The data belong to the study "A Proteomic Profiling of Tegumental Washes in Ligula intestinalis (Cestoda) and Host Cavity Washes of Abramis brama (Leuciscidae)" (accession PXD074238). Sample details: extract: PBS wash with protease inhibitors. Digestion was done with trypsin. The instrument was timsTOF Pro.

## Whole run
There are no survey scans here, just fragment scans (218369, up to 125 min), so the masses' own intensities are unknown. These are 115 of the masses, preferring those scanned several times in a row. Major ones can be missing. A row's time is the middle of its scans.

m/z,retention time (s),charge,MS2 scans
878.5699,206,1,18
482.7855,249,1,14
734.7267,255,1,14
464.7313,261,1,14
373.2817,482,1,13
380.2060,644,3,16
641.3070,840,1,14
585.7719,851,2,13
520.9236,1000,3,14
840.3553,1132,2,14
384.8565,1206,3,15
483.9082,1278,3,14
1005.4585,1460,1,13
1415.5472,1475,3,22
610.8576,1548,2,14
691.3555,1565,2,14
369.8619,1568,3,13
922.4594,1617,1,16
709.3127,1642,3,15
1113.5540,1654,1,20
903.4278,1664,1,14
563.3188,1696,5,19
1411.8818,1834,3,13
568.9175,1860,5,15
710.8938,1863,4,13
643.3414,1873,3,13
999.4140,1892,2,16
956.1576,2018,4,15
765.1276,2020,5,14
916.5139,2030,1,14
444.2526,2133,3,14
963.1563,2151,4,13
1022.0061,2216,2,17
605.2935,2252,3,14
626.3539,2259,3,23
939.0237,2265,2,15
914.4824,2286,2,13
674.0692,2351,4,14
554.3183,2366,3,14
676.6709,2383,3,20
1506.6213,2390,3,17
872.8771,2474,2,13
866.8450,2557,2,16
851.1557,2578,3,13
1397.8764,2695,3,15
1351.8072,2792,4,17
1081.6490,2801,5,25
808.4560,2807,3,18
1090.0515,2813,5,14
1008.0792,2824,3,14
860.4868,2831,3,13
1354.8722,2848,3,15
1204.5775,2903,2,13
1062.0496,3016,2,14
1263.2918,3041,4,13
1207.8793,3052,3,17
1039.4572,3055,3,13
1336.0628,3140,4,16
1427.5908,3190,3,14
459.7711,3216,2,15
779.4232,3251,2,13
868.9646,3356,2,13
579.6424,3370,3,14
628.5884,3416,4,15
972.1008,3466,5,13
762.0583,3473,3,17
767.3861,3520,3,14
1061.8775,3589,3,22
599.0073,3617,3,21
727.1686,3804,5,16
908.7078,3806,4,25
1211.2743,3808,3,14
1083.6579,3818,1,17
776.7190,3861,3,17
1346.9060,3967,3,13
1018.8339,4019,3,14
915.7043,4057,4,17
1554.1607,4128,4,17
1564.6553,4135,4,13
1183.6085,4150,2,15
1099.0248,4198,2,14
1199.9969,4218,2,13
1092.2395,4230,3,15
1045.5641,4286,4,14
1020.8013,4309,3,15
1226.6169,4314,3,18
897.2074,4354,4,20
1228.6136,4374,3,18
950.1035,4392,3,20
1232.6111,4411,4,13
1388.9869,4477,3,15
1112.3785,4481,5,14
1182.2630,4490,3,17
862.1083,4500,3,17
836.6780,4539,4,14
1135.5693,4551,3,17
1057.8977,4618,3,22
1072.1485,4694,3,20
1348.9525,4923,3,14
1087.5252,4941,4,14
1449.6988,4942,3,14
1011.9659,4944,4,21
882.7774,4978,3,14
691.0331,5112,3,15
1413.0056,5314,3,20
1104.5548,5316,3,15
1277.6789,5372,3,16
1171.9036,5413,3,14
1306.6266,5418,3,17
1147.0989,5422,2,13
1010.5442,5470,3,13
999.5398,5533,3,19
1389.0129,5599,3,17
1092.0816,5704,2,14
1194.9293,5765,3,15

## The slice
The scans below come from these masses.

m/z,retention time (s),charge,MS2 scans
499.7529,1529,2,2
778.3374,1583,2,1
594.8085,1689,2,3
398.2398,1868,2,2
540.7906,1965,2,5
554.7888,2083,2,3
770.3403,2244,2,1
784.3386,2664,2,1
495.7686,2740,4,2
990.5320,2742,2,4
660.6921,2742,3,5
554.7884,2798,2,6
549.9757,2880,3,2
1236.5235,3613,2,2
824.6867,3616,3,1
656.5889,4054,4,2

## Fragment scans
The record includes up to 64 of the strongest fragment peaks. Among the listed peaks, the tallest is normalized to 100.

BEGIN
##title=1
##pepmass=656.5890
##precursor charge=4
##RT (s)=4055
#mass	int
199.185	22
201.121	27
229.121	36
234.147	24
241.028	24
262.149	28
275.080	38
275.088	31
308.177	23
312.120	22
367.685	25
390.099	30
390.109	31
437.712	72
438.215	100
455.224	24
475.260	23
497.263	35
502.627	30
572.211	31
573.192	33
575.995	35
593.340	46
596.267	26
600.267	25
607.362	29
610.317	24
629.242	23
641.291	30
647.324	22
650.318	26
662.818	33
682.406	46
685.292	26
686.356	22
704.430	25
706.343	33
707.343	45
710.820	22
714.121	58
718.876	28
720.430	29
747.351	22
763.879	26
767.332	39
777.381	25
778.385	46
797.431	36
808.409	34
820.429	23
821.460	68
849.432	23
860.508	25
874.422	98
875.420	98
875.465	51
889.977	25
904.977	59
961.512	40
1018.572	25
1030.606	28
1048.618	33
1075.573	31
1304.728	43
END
Best match: SIC(cam)NDILDVLDKHLIPAANTGESK
Reliability: fairly high
Fragment ions:
mz,ion
201.121,b2
234.147,y2
390.109,C(cam)ND internal
437.712,y9^2
455.224,PAANT internal
572.211,b5-18
573.192,b5-17
610.317,y12-18^2
685.292,b6-18
706.343,y7
777.381,y8
797.431,y15^2
808.409,y22^3
874.422,y9
875.420,y9 13C
875.465,b15^2

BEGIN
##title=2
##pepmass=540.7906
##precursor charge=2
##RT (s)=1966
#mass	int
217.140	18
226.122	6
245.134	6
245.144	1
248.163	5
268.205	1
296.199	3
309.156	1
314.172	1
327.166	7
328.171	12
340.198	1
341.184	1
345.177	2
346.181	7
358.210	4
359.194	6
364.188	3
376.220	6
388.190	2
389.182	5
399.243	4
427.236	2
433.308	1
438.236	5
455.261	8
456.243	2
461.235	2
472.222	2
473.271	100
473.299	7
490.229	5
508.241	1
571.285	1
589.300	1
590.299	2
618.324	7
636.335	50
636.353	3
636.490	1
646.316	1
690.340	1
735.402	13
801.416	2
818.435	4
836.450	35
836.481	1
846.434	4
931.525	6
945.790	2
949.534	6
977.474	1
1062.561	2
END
Best match: MLTVYPQTK
Reliability: high
Fragment ions:
mz,ion
245.134,b2
248.163,y2
309.156,PQT-18 internal
327.166,PQT internal
328.171,b3-18
346.181,b3
358.210,y3-18
359.194,y3-17
364.188,TVY internal
376.220,y3
389.182,YPQ internal
427.236,b4-18
455.261,y4-18
456.243,y4-17
473.271,y4
490.229,YPQT internal
590.299,b5-18
618.324,y5-18
636.335,y5
735.402,y6
818.435,y7-18
836.450,y7
931.525,y8-18
949.534,y8

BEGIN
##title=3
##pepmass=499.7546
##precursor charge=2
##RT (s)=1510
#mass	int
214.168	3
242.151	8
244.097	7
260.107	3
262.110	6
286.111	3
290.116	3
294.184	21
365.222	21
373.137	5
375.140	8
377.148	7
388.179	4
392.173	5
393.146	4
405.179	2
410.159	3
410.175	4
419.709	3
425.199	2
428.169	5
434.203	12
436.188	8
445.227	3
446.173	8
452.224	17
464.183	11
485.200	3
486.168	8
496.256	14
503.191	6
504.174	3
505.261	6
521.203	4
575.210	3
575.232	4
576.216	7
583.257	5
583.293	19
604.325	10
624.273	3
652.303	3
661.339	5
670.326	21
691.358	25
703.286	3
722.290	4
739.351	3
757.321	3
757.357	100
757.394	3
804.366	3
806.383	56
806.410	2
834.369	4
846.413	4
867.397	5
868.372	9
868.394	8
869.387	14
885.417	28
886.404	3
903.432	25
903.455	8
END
Best match: IQSSSMAFK
Reliability: high
Fragment ions:
mz,ion
242.151,b2
290.116,SMA internal
294.184,y2
365.222,y3
377.148,SSMA internal
393.146,SSSM internal
434.203,y8-18^2
496.256,y4
583.293,y5
670.326,y6
739.351,y7-18
757.357,y7
868.394,y8-17
885.417,y8

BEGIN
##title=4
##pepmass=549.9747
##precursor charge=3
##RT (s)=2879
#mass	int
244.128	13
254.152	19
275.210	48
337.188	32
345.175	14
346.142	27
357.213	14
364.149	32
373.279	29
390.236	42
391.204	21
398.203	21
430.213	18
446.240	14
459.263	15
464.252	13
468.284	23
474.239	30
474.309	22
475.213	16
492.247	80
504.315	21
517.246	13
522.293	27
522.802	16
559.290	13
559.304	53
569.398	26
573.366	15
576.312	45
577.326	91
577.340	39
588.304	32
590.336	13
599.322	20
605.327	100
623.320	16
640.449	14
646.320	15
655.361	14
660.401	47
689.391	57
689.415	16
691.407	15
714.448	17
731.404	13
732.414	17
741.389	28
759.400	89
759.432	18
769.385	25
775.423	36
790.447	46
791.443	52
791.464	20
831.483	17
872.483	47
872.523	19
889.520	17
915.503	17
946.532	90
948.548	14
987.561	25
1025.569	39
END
Best match: KD(me)SFIPGVTLWDKK
Reliability: medium
Other contenders: K(me)DSFIPGVTLWDKK, very low
Positional isomers that this scan does not fully resolve.
Fragment ions (top candidate):
mz,ion
244.128,DK internal
275.210,y2
345.175,b3
364.149,D(me)SF internal
390.236,y3
464.252,a4
474.239,b4-18
475.213,b4-17
492.247,b4
522.293,y9^2
559.290,y4-17
576.312,y4
588.304,b5-17
605.327,b5
689.391,y5
731.404,a7
741.389,b7-18
759.400,b7
790.447,y6
872.483,y7-17
889.520,y7
946.532,y8
1025.569,y9-18

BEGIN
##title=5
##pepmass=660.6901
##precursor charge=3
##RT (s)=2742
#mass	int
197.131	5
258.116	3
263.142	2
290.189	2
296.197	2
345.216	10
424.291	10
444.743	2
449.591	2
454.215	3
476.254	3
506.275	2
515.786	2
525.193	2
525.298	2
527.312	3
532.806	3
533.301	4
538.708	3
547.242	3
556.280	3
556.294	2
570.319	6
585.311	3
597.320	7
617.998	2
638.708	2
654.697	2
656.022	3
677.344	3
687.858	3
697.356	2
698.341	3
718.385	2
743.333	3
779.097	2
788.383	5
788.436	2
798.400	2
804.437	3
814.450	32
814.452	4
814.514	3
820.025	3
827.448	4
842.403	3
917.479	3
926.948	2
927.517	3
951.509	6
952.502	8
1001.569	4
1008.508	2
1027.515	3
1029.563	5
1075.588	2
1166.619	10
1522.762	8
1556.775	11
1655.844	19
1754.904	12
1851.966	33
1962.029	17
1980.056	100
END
Best match: KPVVFTS(fo)EIHPVC(cam)LPTK
Reliability: low
Other contenders: KPVVFT(fo)SEIHPVC(cam)LPTK, very low
Positional isomers that this scan does not fully resolve.
Fragment ions (top candidate):
mz,ion
296.197,PVV internal
345.216,y3
424.291,b4
476.254,y8^2
506.275,b9-18^2
532.806,y9^2
597.320,y10^2
617.998,y16^3
654.697,precursor-18^3
814.450,y7
917.479,b16^2
951.509,y8
1001.569,a9
1029.563,b9
1166.619,b10
1522.762,b13
1556.775,y13
1655.844,y14
1754.904,y15
1851.966,y16
1980.056,precursor

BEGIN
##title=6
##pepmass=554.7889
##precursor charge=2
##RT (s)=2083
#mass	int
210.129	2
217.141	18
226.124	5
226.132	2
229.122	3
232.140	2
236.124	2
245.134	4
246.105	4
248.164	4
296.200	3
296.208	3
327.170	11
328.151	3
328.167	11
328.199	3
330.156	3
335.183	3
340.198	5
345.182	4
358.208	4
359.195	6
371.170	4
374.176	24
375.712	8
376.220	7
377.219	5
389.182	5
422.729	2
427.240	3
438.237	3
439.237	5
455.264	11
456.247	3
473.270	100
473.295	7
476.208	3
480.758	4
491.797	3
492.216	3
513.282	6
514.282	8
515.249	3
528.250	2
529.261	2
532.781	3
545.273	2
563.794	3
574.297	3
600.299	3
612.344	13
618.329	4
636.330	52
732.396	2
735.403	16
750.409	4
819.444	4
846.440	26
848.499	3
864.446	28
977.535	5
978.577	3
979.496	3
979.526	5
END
Compared with scan 2, this peptide measures about 28.00 Da heavier. The peaks in common include that scan's b2, y2, y3, y4, y5 and y6. Shifted by that mass: scan 2's b3 to 374.176, y7 to 864.446, y8 to 977.535.
Best match: MLT(fo)VYPQTK
Reliability: fairly high
Fragment ions:
mz,ion
217.141,a2
245.134,b2
248.164,y2
327.170,PQT internal
358.208,y3-18
359.195,y3-17
374.176,b3
376.220,y3
389.182,YPQ internal
455.264,y4-18
456.247,y4-17
473.270,y4
480.758,y8-17^2
618.329,y5-18
636.330,y5
735.403,y6
846.440,y7-18
864.446,y7
977.535,y8

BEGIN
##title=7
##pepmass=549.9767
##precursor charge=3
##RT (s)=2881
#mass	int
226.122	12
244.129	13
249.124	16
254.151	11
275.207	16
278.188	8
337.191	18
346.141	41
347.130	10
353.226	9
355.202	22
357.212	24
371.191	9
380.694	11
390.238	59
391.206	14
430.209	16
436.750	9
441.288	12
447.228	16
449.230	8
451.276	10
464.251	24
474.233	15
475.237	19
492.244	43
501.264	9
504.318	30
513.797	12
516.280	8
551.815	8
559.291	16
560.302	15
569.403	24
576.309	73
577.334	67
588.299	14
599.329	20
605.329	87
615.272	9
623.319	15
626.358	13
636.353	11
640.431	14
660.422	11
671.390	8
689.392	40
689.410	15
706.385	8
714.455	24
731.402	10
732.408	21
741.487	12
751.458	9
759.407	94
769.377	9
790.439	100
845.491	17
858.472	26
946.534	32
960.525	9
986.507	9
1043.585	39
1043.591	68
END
Best match: KD(me)SFIPGVTLWDKK
Reliability: low
Other contenders: K(me)DSFIPGVTLWDKK, very low
Positional isomers that this scan does not fully resolve.
Fragment ions (top candidate):
mz,ion
244.129,DK internal
254.151,PGV internal
275.207,y2
390.238,y3
430.209,WDK internal
436.750,y7-17^2
464.251,a4
474.233,b4-18
492.244,b4
559.291,y4-17
576.309,y4
577.334,a5
588.299,b5-17
605.329,b5
671.390,y5-18
689.392,y5
759.407,b7
790.439,y6
858.472,b8
946.534,y8
1043.591,y9

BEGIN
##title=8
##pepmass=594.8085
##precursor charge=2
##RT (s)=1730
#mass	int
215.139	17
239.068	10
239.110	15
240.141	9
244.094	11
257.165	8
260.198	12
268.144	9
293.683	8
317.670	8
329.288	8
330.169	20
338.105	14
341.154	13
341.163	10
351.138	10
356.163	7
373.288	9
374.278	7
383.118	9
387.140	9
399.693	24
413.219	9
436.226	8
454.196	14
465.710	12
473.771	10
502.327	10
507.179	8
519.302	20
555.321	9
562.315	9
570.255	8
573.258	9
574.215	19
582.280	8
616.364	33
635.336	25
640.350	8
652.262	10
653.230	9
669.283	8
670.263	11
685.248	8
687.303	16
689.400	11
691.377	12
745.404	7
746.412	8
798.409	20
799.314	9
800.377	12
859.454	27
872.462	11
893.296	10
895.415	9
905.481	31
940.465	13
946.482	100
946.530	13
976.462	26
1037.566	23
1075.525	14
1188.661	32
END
Best match: LESNENELLK
Reliability: high
Fragment ions:
mz,ion
215.139,a2
260.198,y2
330.169,b3
373.288,y3
502.327,y4
573.258,b5
616.364,y5
669.283,b6-18
670.263,b6-17
687.303,b6
745.404,y6
799.314,b7-17
859.454,y7
946.482,y8
1075.525,y9

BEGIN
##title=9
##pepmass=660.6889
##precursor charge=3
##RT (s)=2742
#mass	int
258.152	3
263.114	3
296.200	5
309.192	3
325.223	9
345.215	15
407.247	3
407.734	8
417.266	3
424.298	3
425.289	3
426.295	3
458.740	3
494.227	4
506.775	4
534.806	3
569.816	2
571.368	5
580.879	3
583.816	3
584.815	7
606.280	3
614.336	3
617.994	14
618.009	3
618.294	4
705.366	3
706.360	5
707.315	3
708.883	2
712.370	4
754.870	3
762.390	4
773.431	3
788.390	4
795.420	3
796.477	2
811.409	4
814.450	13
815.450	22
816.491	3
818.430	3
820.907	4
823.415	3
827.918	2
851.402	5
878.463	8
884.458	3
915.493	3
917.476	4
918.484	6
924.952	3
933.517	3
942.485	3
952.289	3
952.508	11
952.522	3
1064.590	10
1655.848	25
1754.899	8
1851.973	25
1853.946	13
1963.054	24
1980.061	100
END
Best match: KPVVFTS(fo)EIHPVC(cam)LPTK
Reliability: low
Other contenders: KPVVFT(fo)SEIHPVC(cam)LPTK, very low
Positional isomers that this scan does not fully resolve.
Fragment ions (top candidate):
mz,ion
296.200,PVV internal
325.223,b3
345.215,y3
407.734,y7^2
424.298,b4
458.740,b8^2
506.775,b9-17^2
571.368,b5
583.816,b10^2
617.994,y16^3
705.366,y12^2
814.450,y7
818.430,b14^2
917.476,b16^2
1064.590,y9
1655.848,y14
1754.899,y15
1851.973,y16
1980.061,precursor

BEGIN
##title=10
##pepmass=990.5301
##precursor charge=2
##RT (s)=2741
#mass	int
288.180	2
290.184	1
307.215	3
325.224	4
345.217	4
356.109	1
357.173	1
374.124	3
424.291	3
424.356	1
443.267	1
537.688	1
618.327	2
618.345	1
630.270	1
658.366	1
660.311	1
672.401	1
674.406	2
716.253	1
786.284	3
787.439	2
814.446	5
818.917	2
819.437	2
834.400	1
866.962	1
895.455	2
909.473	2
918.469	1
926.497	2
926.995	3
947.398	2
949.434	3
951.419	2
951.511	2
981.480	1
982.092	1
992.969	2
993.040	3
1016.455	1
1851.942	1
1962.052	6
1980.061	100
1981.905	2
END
Best match: KPVVFTS(fo)EIHPVC(cam)LPTK
Reliability: medium
Other contenders: KPVVFT(fo)SEIHPVC(cam)LPTK, very low
Positional isomers that this scan does not fully resolve.
Fragment ions (top candidate):
mz,ion
307.215,b3-18
325.224,b3
345.217,y3
424.291,b4
618.327,y5
672.401,b6
787.439,b7
814.446,y7
819.437,y14-18^2
866.962,b15^2
926.497,y16^2
926.995,y16^2 13C
951.511,y8
1851.942,y16
1980.061,precursor

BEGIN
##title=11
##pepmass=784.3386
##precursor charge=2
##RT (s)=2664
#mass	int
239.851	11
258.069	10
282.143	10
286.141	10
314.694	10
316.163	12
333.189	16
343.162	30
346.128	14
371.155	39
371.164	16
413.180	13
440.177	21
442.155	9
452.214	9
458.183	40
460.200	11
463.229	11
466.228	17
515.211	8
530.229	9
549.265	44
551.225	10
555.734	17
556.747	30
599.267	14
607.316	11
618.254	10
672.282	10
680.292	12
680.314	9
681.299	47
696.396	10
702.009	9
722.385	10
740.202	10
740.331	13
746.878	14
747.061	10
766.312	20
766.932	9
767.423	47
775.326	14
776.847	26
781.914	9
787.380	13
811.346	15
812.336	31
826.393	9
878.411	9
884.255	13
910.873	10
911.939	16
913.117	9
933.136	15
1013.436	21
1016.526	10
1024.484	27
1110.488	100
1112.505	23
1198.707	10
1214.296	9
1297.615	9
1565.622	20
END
Best match: (fo)-NDLSPTTMMSEGTR
Reliability: fairly high
Fragment ions:
mz,ion
258.069,b2
286.141,SPT internal
316.163,y3-17
333.189,y3
343.162,a3
371.155,b3
440.177,b4-18
458.183,b4
549.265,y5
599.267,y11^2
680.314,y6
775.326,precursor-18^2
811.346,y7
1013.436,y9
1110.488,y10

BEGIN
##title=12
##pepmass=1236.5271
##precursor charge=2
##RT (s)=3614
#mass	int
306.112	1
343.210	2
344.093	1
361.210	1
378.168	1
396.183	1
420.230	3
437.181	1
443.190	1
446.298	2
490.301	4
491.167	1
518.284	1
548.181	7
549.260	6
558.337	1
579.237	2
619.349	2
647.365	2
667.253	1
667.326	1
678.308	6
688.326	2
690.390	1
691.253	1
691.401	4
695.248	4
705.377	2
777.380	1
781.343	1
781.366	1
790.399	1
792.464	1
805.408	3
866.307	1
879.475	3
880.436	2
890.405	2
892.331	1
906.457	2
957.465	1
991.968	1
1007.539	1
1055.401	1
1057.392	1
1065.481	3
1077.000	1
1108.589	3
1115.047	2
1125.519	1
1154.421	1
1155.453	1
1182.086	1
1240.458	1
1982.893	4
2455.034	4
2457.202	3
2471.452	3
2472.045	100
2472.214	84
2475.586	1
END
Best match: C(pyrocam)EAFGFNTYVVDGHDVEELC(cam)K
Reliability: low
Fragment ions:
mz,ion
344.093,b3
420.230,y3
491.167,b4
548.181,b5
549.260,y4
667.253,a6
678.308,y5
695.248,b6
777.380,y6
892.331,b8-18
1055.401,b9-18
1155.453,b10-17
2472.045,precursor

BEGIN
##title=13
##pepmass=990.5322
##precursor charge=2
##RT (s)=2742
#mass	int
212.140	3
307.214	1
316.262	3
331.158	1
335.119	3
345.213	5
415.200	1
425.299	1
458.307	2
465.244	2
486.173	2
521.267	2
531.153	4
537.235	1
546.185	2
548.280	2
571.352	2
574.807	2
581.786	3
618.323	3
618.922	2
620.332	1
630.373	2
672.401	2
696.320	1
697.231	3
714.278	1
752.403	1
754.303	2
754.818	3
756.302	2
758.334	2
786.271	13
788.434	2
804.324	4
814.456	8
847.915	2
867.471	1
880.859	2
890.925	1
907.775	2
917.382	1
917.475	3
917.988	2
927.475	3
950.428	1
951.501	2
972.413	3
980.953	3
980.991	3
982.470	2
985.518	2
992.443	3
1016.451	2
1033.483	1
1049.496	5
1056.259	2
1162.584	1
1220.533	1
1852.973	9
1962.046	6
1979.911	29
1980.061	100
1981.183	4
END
Best match: KPVVFTS(fo)EIHPVC(cam)LPTK
Reliability: very low
Fragment ions:
mz,ion
307.214,b3-18
345.213,y3
571.352,b5
574.807,b10-18^2
618.323,y5
672.401,b6
814.456,y7
917.475,b16^2
951.501,y8

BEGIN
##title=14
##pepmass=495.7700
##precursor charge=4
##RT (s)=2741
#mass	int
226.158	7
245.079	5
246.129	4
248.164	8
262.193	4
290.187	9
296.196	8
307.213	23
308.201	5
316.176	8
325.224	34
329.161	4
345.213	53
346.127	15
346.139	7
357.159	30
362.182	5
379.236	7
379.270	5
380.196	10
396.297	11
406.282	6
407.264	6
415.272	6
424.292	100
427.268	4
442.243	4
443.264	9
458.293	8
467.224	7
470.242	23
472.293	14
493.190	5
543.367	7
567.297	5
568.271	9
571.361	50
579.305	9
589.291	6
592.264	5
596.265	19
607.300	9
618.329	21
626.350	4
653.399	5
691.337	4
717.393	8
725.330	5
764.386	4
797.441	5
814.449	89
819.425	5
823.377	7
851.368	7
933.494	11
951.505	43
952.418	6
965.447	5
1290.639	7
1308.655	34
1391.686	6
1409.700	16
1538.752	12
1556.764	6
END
Best match: KPVVFTS(fo)EIHPVC(cam)LPTK
Reliability: medium
Other contenders: KPVVFT(fo)SEIHPVC(cam)LPTK, very low
Positional isomers that this scan does not fully resolve.
Fragment ions (top candidate):
mz,ion
226.158,b2
248.164,y2
296.196,PVV internal
307.213,b3-18
308.201,b3-17
325.224,b3
345.213,y3
346.127,TS(fo)E internal
357.159,PVC(cam) internal
362.182,EIH-18 internal
380.196,EIH internal
396.297,a4
406.282,b4-18
407.264,b4-17
424.292,b4
443.264,PVVF internal
458.293,y4
470.242,PVC(cam)L internal
493.190,FTS(fo)E internal
543.367,a5
567.297,PVC(cam)LP internal
571.361,b5
618.329,y5
717.393,y6
814.449,y7
819.425,y14-18^2
933.494,y8-18
951.505,y8
1290.639,y11-18
1308.655,y11
1391.686,y12-18
1409.700,y12
1538.752,y13-18
1556.764,y13

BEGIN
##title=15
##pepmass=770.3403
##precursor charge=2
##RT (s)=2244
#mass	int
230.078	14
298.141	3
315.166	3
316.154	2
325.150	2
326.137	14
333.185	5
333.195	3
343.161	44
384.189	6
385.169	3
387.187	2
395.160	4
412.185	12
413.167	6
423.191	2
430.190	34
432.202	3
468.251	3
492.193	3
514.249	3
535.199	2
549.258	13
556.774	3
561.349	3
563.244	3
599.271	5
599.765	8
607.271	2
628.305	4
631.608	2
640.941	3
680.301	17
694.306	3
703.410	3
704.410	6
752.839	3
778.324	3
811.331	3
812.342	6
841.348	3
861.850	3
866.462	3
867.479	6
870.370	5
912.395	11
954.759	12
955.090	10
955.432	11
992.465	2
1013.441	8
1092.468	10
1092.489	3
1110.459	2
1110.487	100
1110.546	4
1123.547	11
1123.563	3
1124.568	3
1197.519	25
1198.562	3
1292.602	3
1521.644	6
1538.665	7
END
Against scan 11, this peptide measures about 28.00 Da lighter. Shared peaks include scan 11's y3, y5, y6, y7, y9, y10 and y11^2. Shifted by that mass: scan 11's b2 to 230.078, b3 to 343.161, b4 to 430.190.
Best match: NDLSPTTMMSEGTR
Reliability: high
Fragment ions:
mz,ion
230.078,b2
315.166,a3
325.150,b3-18
326.137,b3-17
333.185,y3
343.161,b3
387.187,SPTT internal
412.185,b4-18
413.167,b4-17
430.190,b4
549.258,y5
599.271,y11^2
628.305,b6
680.301,y6
811.331,y7
912.395,y8
1013.441,y9
1092.489,y10-18
1110.487,y10
1197.519,y11
1292.602,y12-18

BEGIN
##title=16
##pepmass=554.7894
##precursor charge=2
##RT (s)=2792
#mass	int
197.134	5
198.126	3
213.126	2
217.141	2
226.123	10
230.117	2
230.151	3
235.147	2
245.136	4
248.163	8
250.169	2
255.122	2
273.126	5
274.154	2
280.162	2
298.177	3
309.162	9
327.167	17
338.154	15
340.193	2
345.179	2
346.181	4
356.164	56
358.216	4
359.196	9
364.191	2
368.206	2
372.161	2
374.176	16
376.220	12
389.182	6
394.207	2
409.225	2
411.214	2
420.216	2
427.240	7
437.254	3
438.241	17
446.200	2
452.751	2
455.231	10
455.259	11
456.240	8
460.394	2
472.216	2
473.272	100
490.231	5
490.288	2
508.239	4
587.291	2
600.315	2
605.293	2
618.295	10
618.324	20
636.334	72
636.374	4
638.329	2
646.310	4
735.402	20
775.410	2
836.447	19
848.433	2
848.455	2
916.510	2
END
Same precursor as scan 6, but 12 min later. A modification may sit on another residue here, which would move the fragments between the two sites. The peaks in common include scan 6's b3, y2, y3, y4, y5 and y6.
Best match: (fo)-MLTVYPQTK
Reliability: fairly high
Fragment ions:
mz,ion
230.151,y2-18
245.136,a2
248.163,y2
273.126,b2
327.167,PQT internal
346.181,a3
356.164,b3-18
359.196,y3-17
368.206,y6^2
374.176,b3
376.220,y3
389.182,YPQ internal
455.231,b4-18
455.259,y4-18
456.240,y4-17
473.272,y4
490.231,YPQT internal
618.295,b5-18
618.324,y5-18
636.334,y5
735.402,y6
836.447,y7

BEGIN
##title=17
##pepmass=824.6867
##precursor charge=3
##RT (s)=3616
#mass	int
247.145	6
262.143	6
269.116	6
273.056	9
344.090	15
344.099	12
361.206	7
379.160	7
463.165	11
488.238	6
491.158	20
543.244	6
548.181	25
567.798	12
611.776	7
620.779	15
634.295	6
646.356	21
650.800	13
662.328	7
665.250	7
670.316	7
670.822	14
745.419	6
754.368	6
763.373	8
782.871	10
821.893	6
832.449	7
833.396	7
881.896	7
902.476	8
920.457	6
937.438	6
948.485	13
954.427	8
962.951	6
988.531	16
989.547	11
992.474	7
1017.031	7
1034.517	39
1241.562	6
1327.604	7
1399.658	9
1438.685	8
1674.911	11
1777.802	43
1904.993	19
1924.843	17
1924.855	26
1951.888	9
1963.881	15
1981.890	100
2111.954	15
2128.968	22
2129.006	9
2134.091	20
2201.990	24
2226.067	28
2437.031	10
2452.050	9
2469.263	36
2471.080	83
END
Best match: C(pyrocam)EAFGFNTYVVDGHDVEELC(cam)K
Reliability: low
Fragment ions:
mz,ion
273.056,b2
344.090,b3
379.160,NTY internal
463.165,a4
491.158,b4
548.181,b5
650.800,y11^2
954.427,y16-17^2
962.951,y16^2
1399.658,y12
1777.802,y15
1924.855,y16
1963.881,y17-18
1981.890,y17
2111.954,y18-17
2128.968,y18

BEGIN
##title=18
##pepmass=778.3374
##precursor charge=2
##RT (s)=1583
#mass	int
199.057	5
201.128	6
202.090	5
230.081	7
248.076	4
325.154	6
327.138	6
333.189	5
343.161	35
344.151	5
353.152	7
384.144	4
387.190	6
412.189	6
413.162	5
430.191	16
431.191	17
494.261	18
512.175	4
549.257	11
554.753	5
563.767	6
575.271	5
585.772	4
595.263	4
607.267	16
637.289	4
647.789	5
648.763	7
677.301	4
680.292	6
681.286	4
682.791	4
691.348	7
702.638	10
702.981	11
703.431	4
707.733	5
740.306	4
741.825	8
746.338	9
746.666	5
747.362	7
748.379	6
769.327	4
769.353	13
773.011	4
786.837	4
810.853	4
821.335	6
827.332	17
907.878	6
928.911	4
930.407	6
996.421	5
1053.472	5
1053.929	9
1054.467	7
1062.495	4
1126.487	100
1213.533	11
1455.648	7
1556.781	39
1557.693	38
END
Relative to scan 15, the neutral mass is about 15.99 Da heavier. The peaks in common include scan 15's b2, b3, b4, y3, y5 and y6. Moved by the same mass, divided by the ion's charge: scan 15's y7 to 827.332, y10 to 1126.487, y11 to 1213.533, y11^2 to 607.267.
Best match: NDLSPTTM(ox)MSEGTR
Reliability: medium
Other contenders: NDLSPTTMM(ox)SEGTR, very low
Positional isomers that this scan does not fully resolve.
Fragment ions (top candidate):
mz,ion
230.081,b2
325.154,b3-18
333.189,y3
343.161,b3
387.190,SPTT internal
412.189,b4-18
413.162,b4-17
430.191,b4
549.257,y5
607.267,y11^2
680.292,y6
746.338,precursor-64^2
769.327,precursor-18^2
827.332,y7
1126.487,y10
1213.533,y11

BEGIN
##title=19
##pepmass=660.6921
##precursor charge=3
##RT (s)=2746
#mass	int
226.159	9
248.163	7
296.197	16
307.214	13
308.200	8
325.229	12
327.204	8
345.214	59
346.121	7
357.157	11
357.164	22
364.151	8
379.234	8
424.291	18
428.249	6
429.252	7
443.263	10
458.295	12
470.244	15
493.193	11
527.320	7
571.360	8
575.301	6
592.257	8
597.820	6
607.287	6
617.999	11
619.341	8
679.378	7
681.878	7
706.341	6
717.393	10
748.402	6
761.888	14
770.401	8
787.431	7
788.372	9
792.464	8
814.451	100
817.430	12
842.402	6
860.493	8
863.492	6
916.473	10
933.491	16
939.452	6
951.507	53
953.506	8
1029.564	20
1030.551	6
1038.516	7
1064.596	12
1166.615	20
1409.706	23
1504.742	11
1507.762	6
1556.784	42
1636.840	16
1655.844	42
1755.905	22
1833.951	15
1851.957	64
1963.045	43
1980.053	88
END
Best match: KPVVFTS(fo)EIHPVC(cam)LPTK
Reliability: low
Other contenders: KPVVFT(fo)SEIHPVC(cam)LPTK, very low
Positional isomers that this scan does not fully resolve.
Fragment ions (top candidate):
mz,ion
226.159,b2
248.163,y2
296.197,PVV internal
307.214,b3-18
308.200,b3-17
325.229,b3
327.204,y3-18
345.214,y3
346.121,TS(fo)E internal
357.157,PVC(cam) internal
364.151,FTS(fo) internal
424.291,b4
443.263,PVVF internal
458.295,y4
470.244,PVC(cam)L internal
493.193,FTS(fo)E internal
571.360,b5
575.301,b10-17^2
681.878,b12^2
717.393,y6
761.888,b13^2
770.401,b7-17
787.431,b7
814.451,y7
916.473,b8
933.491,y8-18
951.507,y8
1029.564,b9
1064.596,y9
1166.615,b10
1409.706,y12
1504.742,b13-18
1556.784,y13
1655.844,y14
1833.951,b16
1851.957,y16
1980.053,precursor

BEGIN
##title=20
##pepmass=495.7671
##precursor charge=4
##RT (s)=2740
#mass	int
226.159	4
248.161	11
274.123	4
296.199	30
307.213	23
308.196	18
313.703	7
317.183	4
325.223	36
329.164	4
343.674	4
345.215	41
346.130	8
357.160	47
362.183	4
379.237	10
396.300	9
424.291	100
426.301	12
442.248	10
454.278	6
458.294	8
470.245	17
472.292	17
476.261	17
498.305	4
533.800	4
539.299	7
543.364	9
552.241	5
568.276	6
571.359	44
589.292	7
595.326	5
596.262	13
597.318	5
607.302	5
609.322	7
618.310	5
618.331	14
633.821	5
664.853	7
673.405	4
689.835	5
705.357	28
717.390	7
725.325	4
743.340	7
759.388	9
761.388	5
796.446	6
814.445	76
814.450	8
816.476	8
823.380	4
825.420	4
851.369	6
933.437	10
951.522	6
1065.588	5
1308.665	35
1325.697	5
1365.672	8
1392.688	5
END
Best match: KPVVFTS(fo)EIHPVC(cam)LPTK
Reliability: fairly high
Other contenders: KPVVFT(fo)SEIHPVC(cam)LPTK, very low
Positional isomers that this scan does not fully resolve.
Fragment ions (top candidate):
mz,ion
226.159,b2
248.161,y2
274.123,C(cam)L internal
296.199,PVV internal
307.213,b3-18
308.196,b3-17
325.223,b3
345.215,y3
357.160,PVC(cam) internal
396.300,a4
424.291,b4
458.294,y4
470.245,PVC(cam)L internal
476.261,y8^2
543.364,a5
571.359,b5
597.318,y10^2
618.331,y5
705.357,y12^2
717.390,y6
796.446,y7-18
814.450,y7
951.522,y8
1308.665,y11
1392.688,y12-17

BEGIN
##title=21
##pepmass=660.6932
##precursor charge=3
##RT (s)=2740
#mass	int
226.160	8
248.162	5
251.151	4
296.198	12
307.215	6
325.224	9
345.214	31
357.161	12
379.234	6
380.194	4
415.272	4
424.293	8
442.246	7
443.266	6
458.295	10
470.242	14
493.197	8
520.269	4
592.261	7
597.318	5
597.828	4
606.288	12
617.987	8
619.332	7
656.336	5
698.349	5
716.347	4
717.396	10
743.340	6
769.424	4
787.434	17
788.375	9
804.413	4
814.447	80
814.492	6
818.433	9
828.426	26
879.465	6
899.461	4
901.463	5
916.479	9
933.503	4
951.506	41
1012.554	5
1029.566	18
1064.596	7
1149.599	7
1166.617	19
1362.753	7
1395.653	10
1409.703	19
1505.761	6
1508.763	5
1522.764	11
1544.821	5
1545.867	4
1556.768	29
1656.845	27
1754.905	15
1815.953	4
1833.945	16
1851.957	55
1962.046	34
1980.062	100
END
Same neutral mass as scan 20, at another charge and at about the same time. The peaks in common include scan 20's b4, y2, y3, y4, y6, y7, y8 and y10^2.
Best match: KPVVFTS(fo)EIHPVC(cam)LPTK
Reliability: low
Other contenders: KPVVFT(fo)SEIHPVC(cam)LPTK, very low
Positional isomers that this scan does not fully resolve.
Fragment ions (top candidate):
mz,ion
248.162,y2
251.151,IH internal
296.198,PVV internal
307.215,b3-18
325.224,b3
345.214,y3
357.161,PVC(cam) internal
380.194,EIH internal
424.293,b4
443.266,PVVF internal
458.295,y4
470.242,PVC(cam)L internal
597.318,y10^2
717.396,y6
769.424,b7-18
787.434,b7
814.447,y7
818.433,b14^2
828.426,y14^2
899.461,b8-17
916.479,b8
933.503,y8-18
951.506,y8
1012.554,b9-17
1029.566,b9
1064.596,y9
1149.599,b10-17
1166.617,b10
1362.753,b12
1409.703,y12
1505.761,b13-17
1522.764,b13
1556.768,y13
1754.905,y15
1815.953,b16-18
1833.945,b16
1851.957,y16
1980.062,precursor

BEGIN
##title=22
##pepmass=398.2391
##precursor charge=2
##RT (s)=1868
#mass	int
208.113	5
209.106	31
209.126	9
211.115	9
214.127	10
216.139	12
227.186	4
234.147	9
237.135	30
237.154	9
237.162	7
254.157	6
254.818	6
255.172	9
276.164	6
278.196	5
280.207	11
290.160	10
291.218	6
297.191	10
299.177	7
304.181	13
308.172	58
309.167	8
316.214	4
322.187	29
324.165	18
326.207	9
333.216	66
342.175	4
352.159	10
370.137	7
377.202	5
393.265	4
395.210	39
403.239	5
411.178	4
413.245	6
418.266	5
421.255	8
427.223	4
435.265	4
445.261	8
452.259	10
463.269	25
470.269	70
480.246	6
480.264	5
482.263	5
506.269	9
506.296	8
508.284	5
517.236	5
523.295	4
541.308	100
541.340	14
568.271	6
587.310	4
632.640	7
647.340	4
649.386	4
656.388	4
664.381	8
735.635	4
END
Best match: (fo)-LIAHVSK
Reliability: medium
Fragment ions:
mz,ion
216.139,y2-18
234.147,y2
237.162,b2-18
255.172,b2
308.172,AHV internal
322.187,IAH internal
326.207,b3
333.216,y3
421.255,IAHV internal
445.261,b4-18
452.259,y4-18
463.269,b4
470.269,y4
523.295,y5-18
541.308,y5

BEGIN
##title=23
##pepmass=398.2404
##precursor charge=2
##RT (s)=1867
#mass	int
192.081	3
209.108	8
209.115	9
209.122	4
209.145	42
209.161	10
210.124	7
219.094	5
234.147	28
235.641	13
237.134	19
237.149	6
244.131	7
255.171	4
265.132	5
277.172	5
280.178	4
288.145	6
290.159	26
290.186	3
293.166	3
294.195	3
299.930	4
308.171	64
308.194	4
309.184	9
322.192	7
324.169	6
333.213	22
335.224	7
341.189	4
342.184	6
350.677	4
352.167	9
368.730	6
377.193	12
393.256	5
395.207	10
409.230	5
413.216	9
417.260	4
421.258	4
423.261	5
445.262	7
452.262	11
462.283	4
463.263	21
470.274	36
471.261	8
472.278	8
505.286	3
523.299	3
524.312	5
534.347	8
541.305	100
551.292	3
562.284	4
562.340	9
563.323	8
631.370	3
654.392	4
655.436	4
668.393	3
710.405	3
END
Best match: (fo)-LIAHVSK
Reliability: fairly high
Fragment ions:
mz,ion
234.147,y2
235.641,y4^2
255.171,b2
308.171,AHV internal
308.194,b3-18
324.169,HVS internal
333.213,y3
395.207,AHVS internal
421.258,IAHV internal
445.262,b4-18
452.262,y4-18
463.263,b4
470.274,y4
523.299,y5-18
541.305,y5
562.340,b5
654.392,y6

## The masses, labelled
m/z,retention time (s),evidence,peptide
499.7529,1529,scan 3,IQSSSMAFK
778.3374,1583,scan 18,NDLSPTTM(ox)MSEGTR (site uncertain)
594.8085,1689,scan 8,LESNENELLK
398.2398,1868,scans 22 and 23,(fo)-LIAHVSK
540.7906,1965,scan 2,MLTVYPQTK
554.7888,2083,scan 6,MLT(fo)VYPQTK
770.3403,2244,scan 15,NDLSPTTMMSEGTR
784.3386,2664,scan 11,(fo)-NDLSPTTMMSEGTR
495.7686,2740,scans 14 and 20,KPVVFTS(fo)EIHPVC(cam)LPTK (site uncertain)
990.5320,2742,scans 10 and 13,KPVVFTS(fo)EIHPVC(cam)LPTK (site uncertain)
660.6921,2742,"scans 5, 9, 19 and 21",KPVVFTS(fo)EIHPVC(cam)LPTK (site uncertain)
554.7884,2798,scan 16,(fo)-MLTVYPQTK
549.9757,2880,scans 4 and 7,KD(me)SFIPGVTLWDKK (site uncertain)
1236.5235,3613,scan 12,C(pyrocam)EAFGFNTYVVDGHDVEELC(cam)K (only a guess)
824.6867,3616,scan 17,C(pyrocam)EAFGFNTYVVDGHDVEELC(cam)K (only a guess)
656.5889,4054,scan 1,SIC(cam)NDILDVLDKHLIPAANTGESK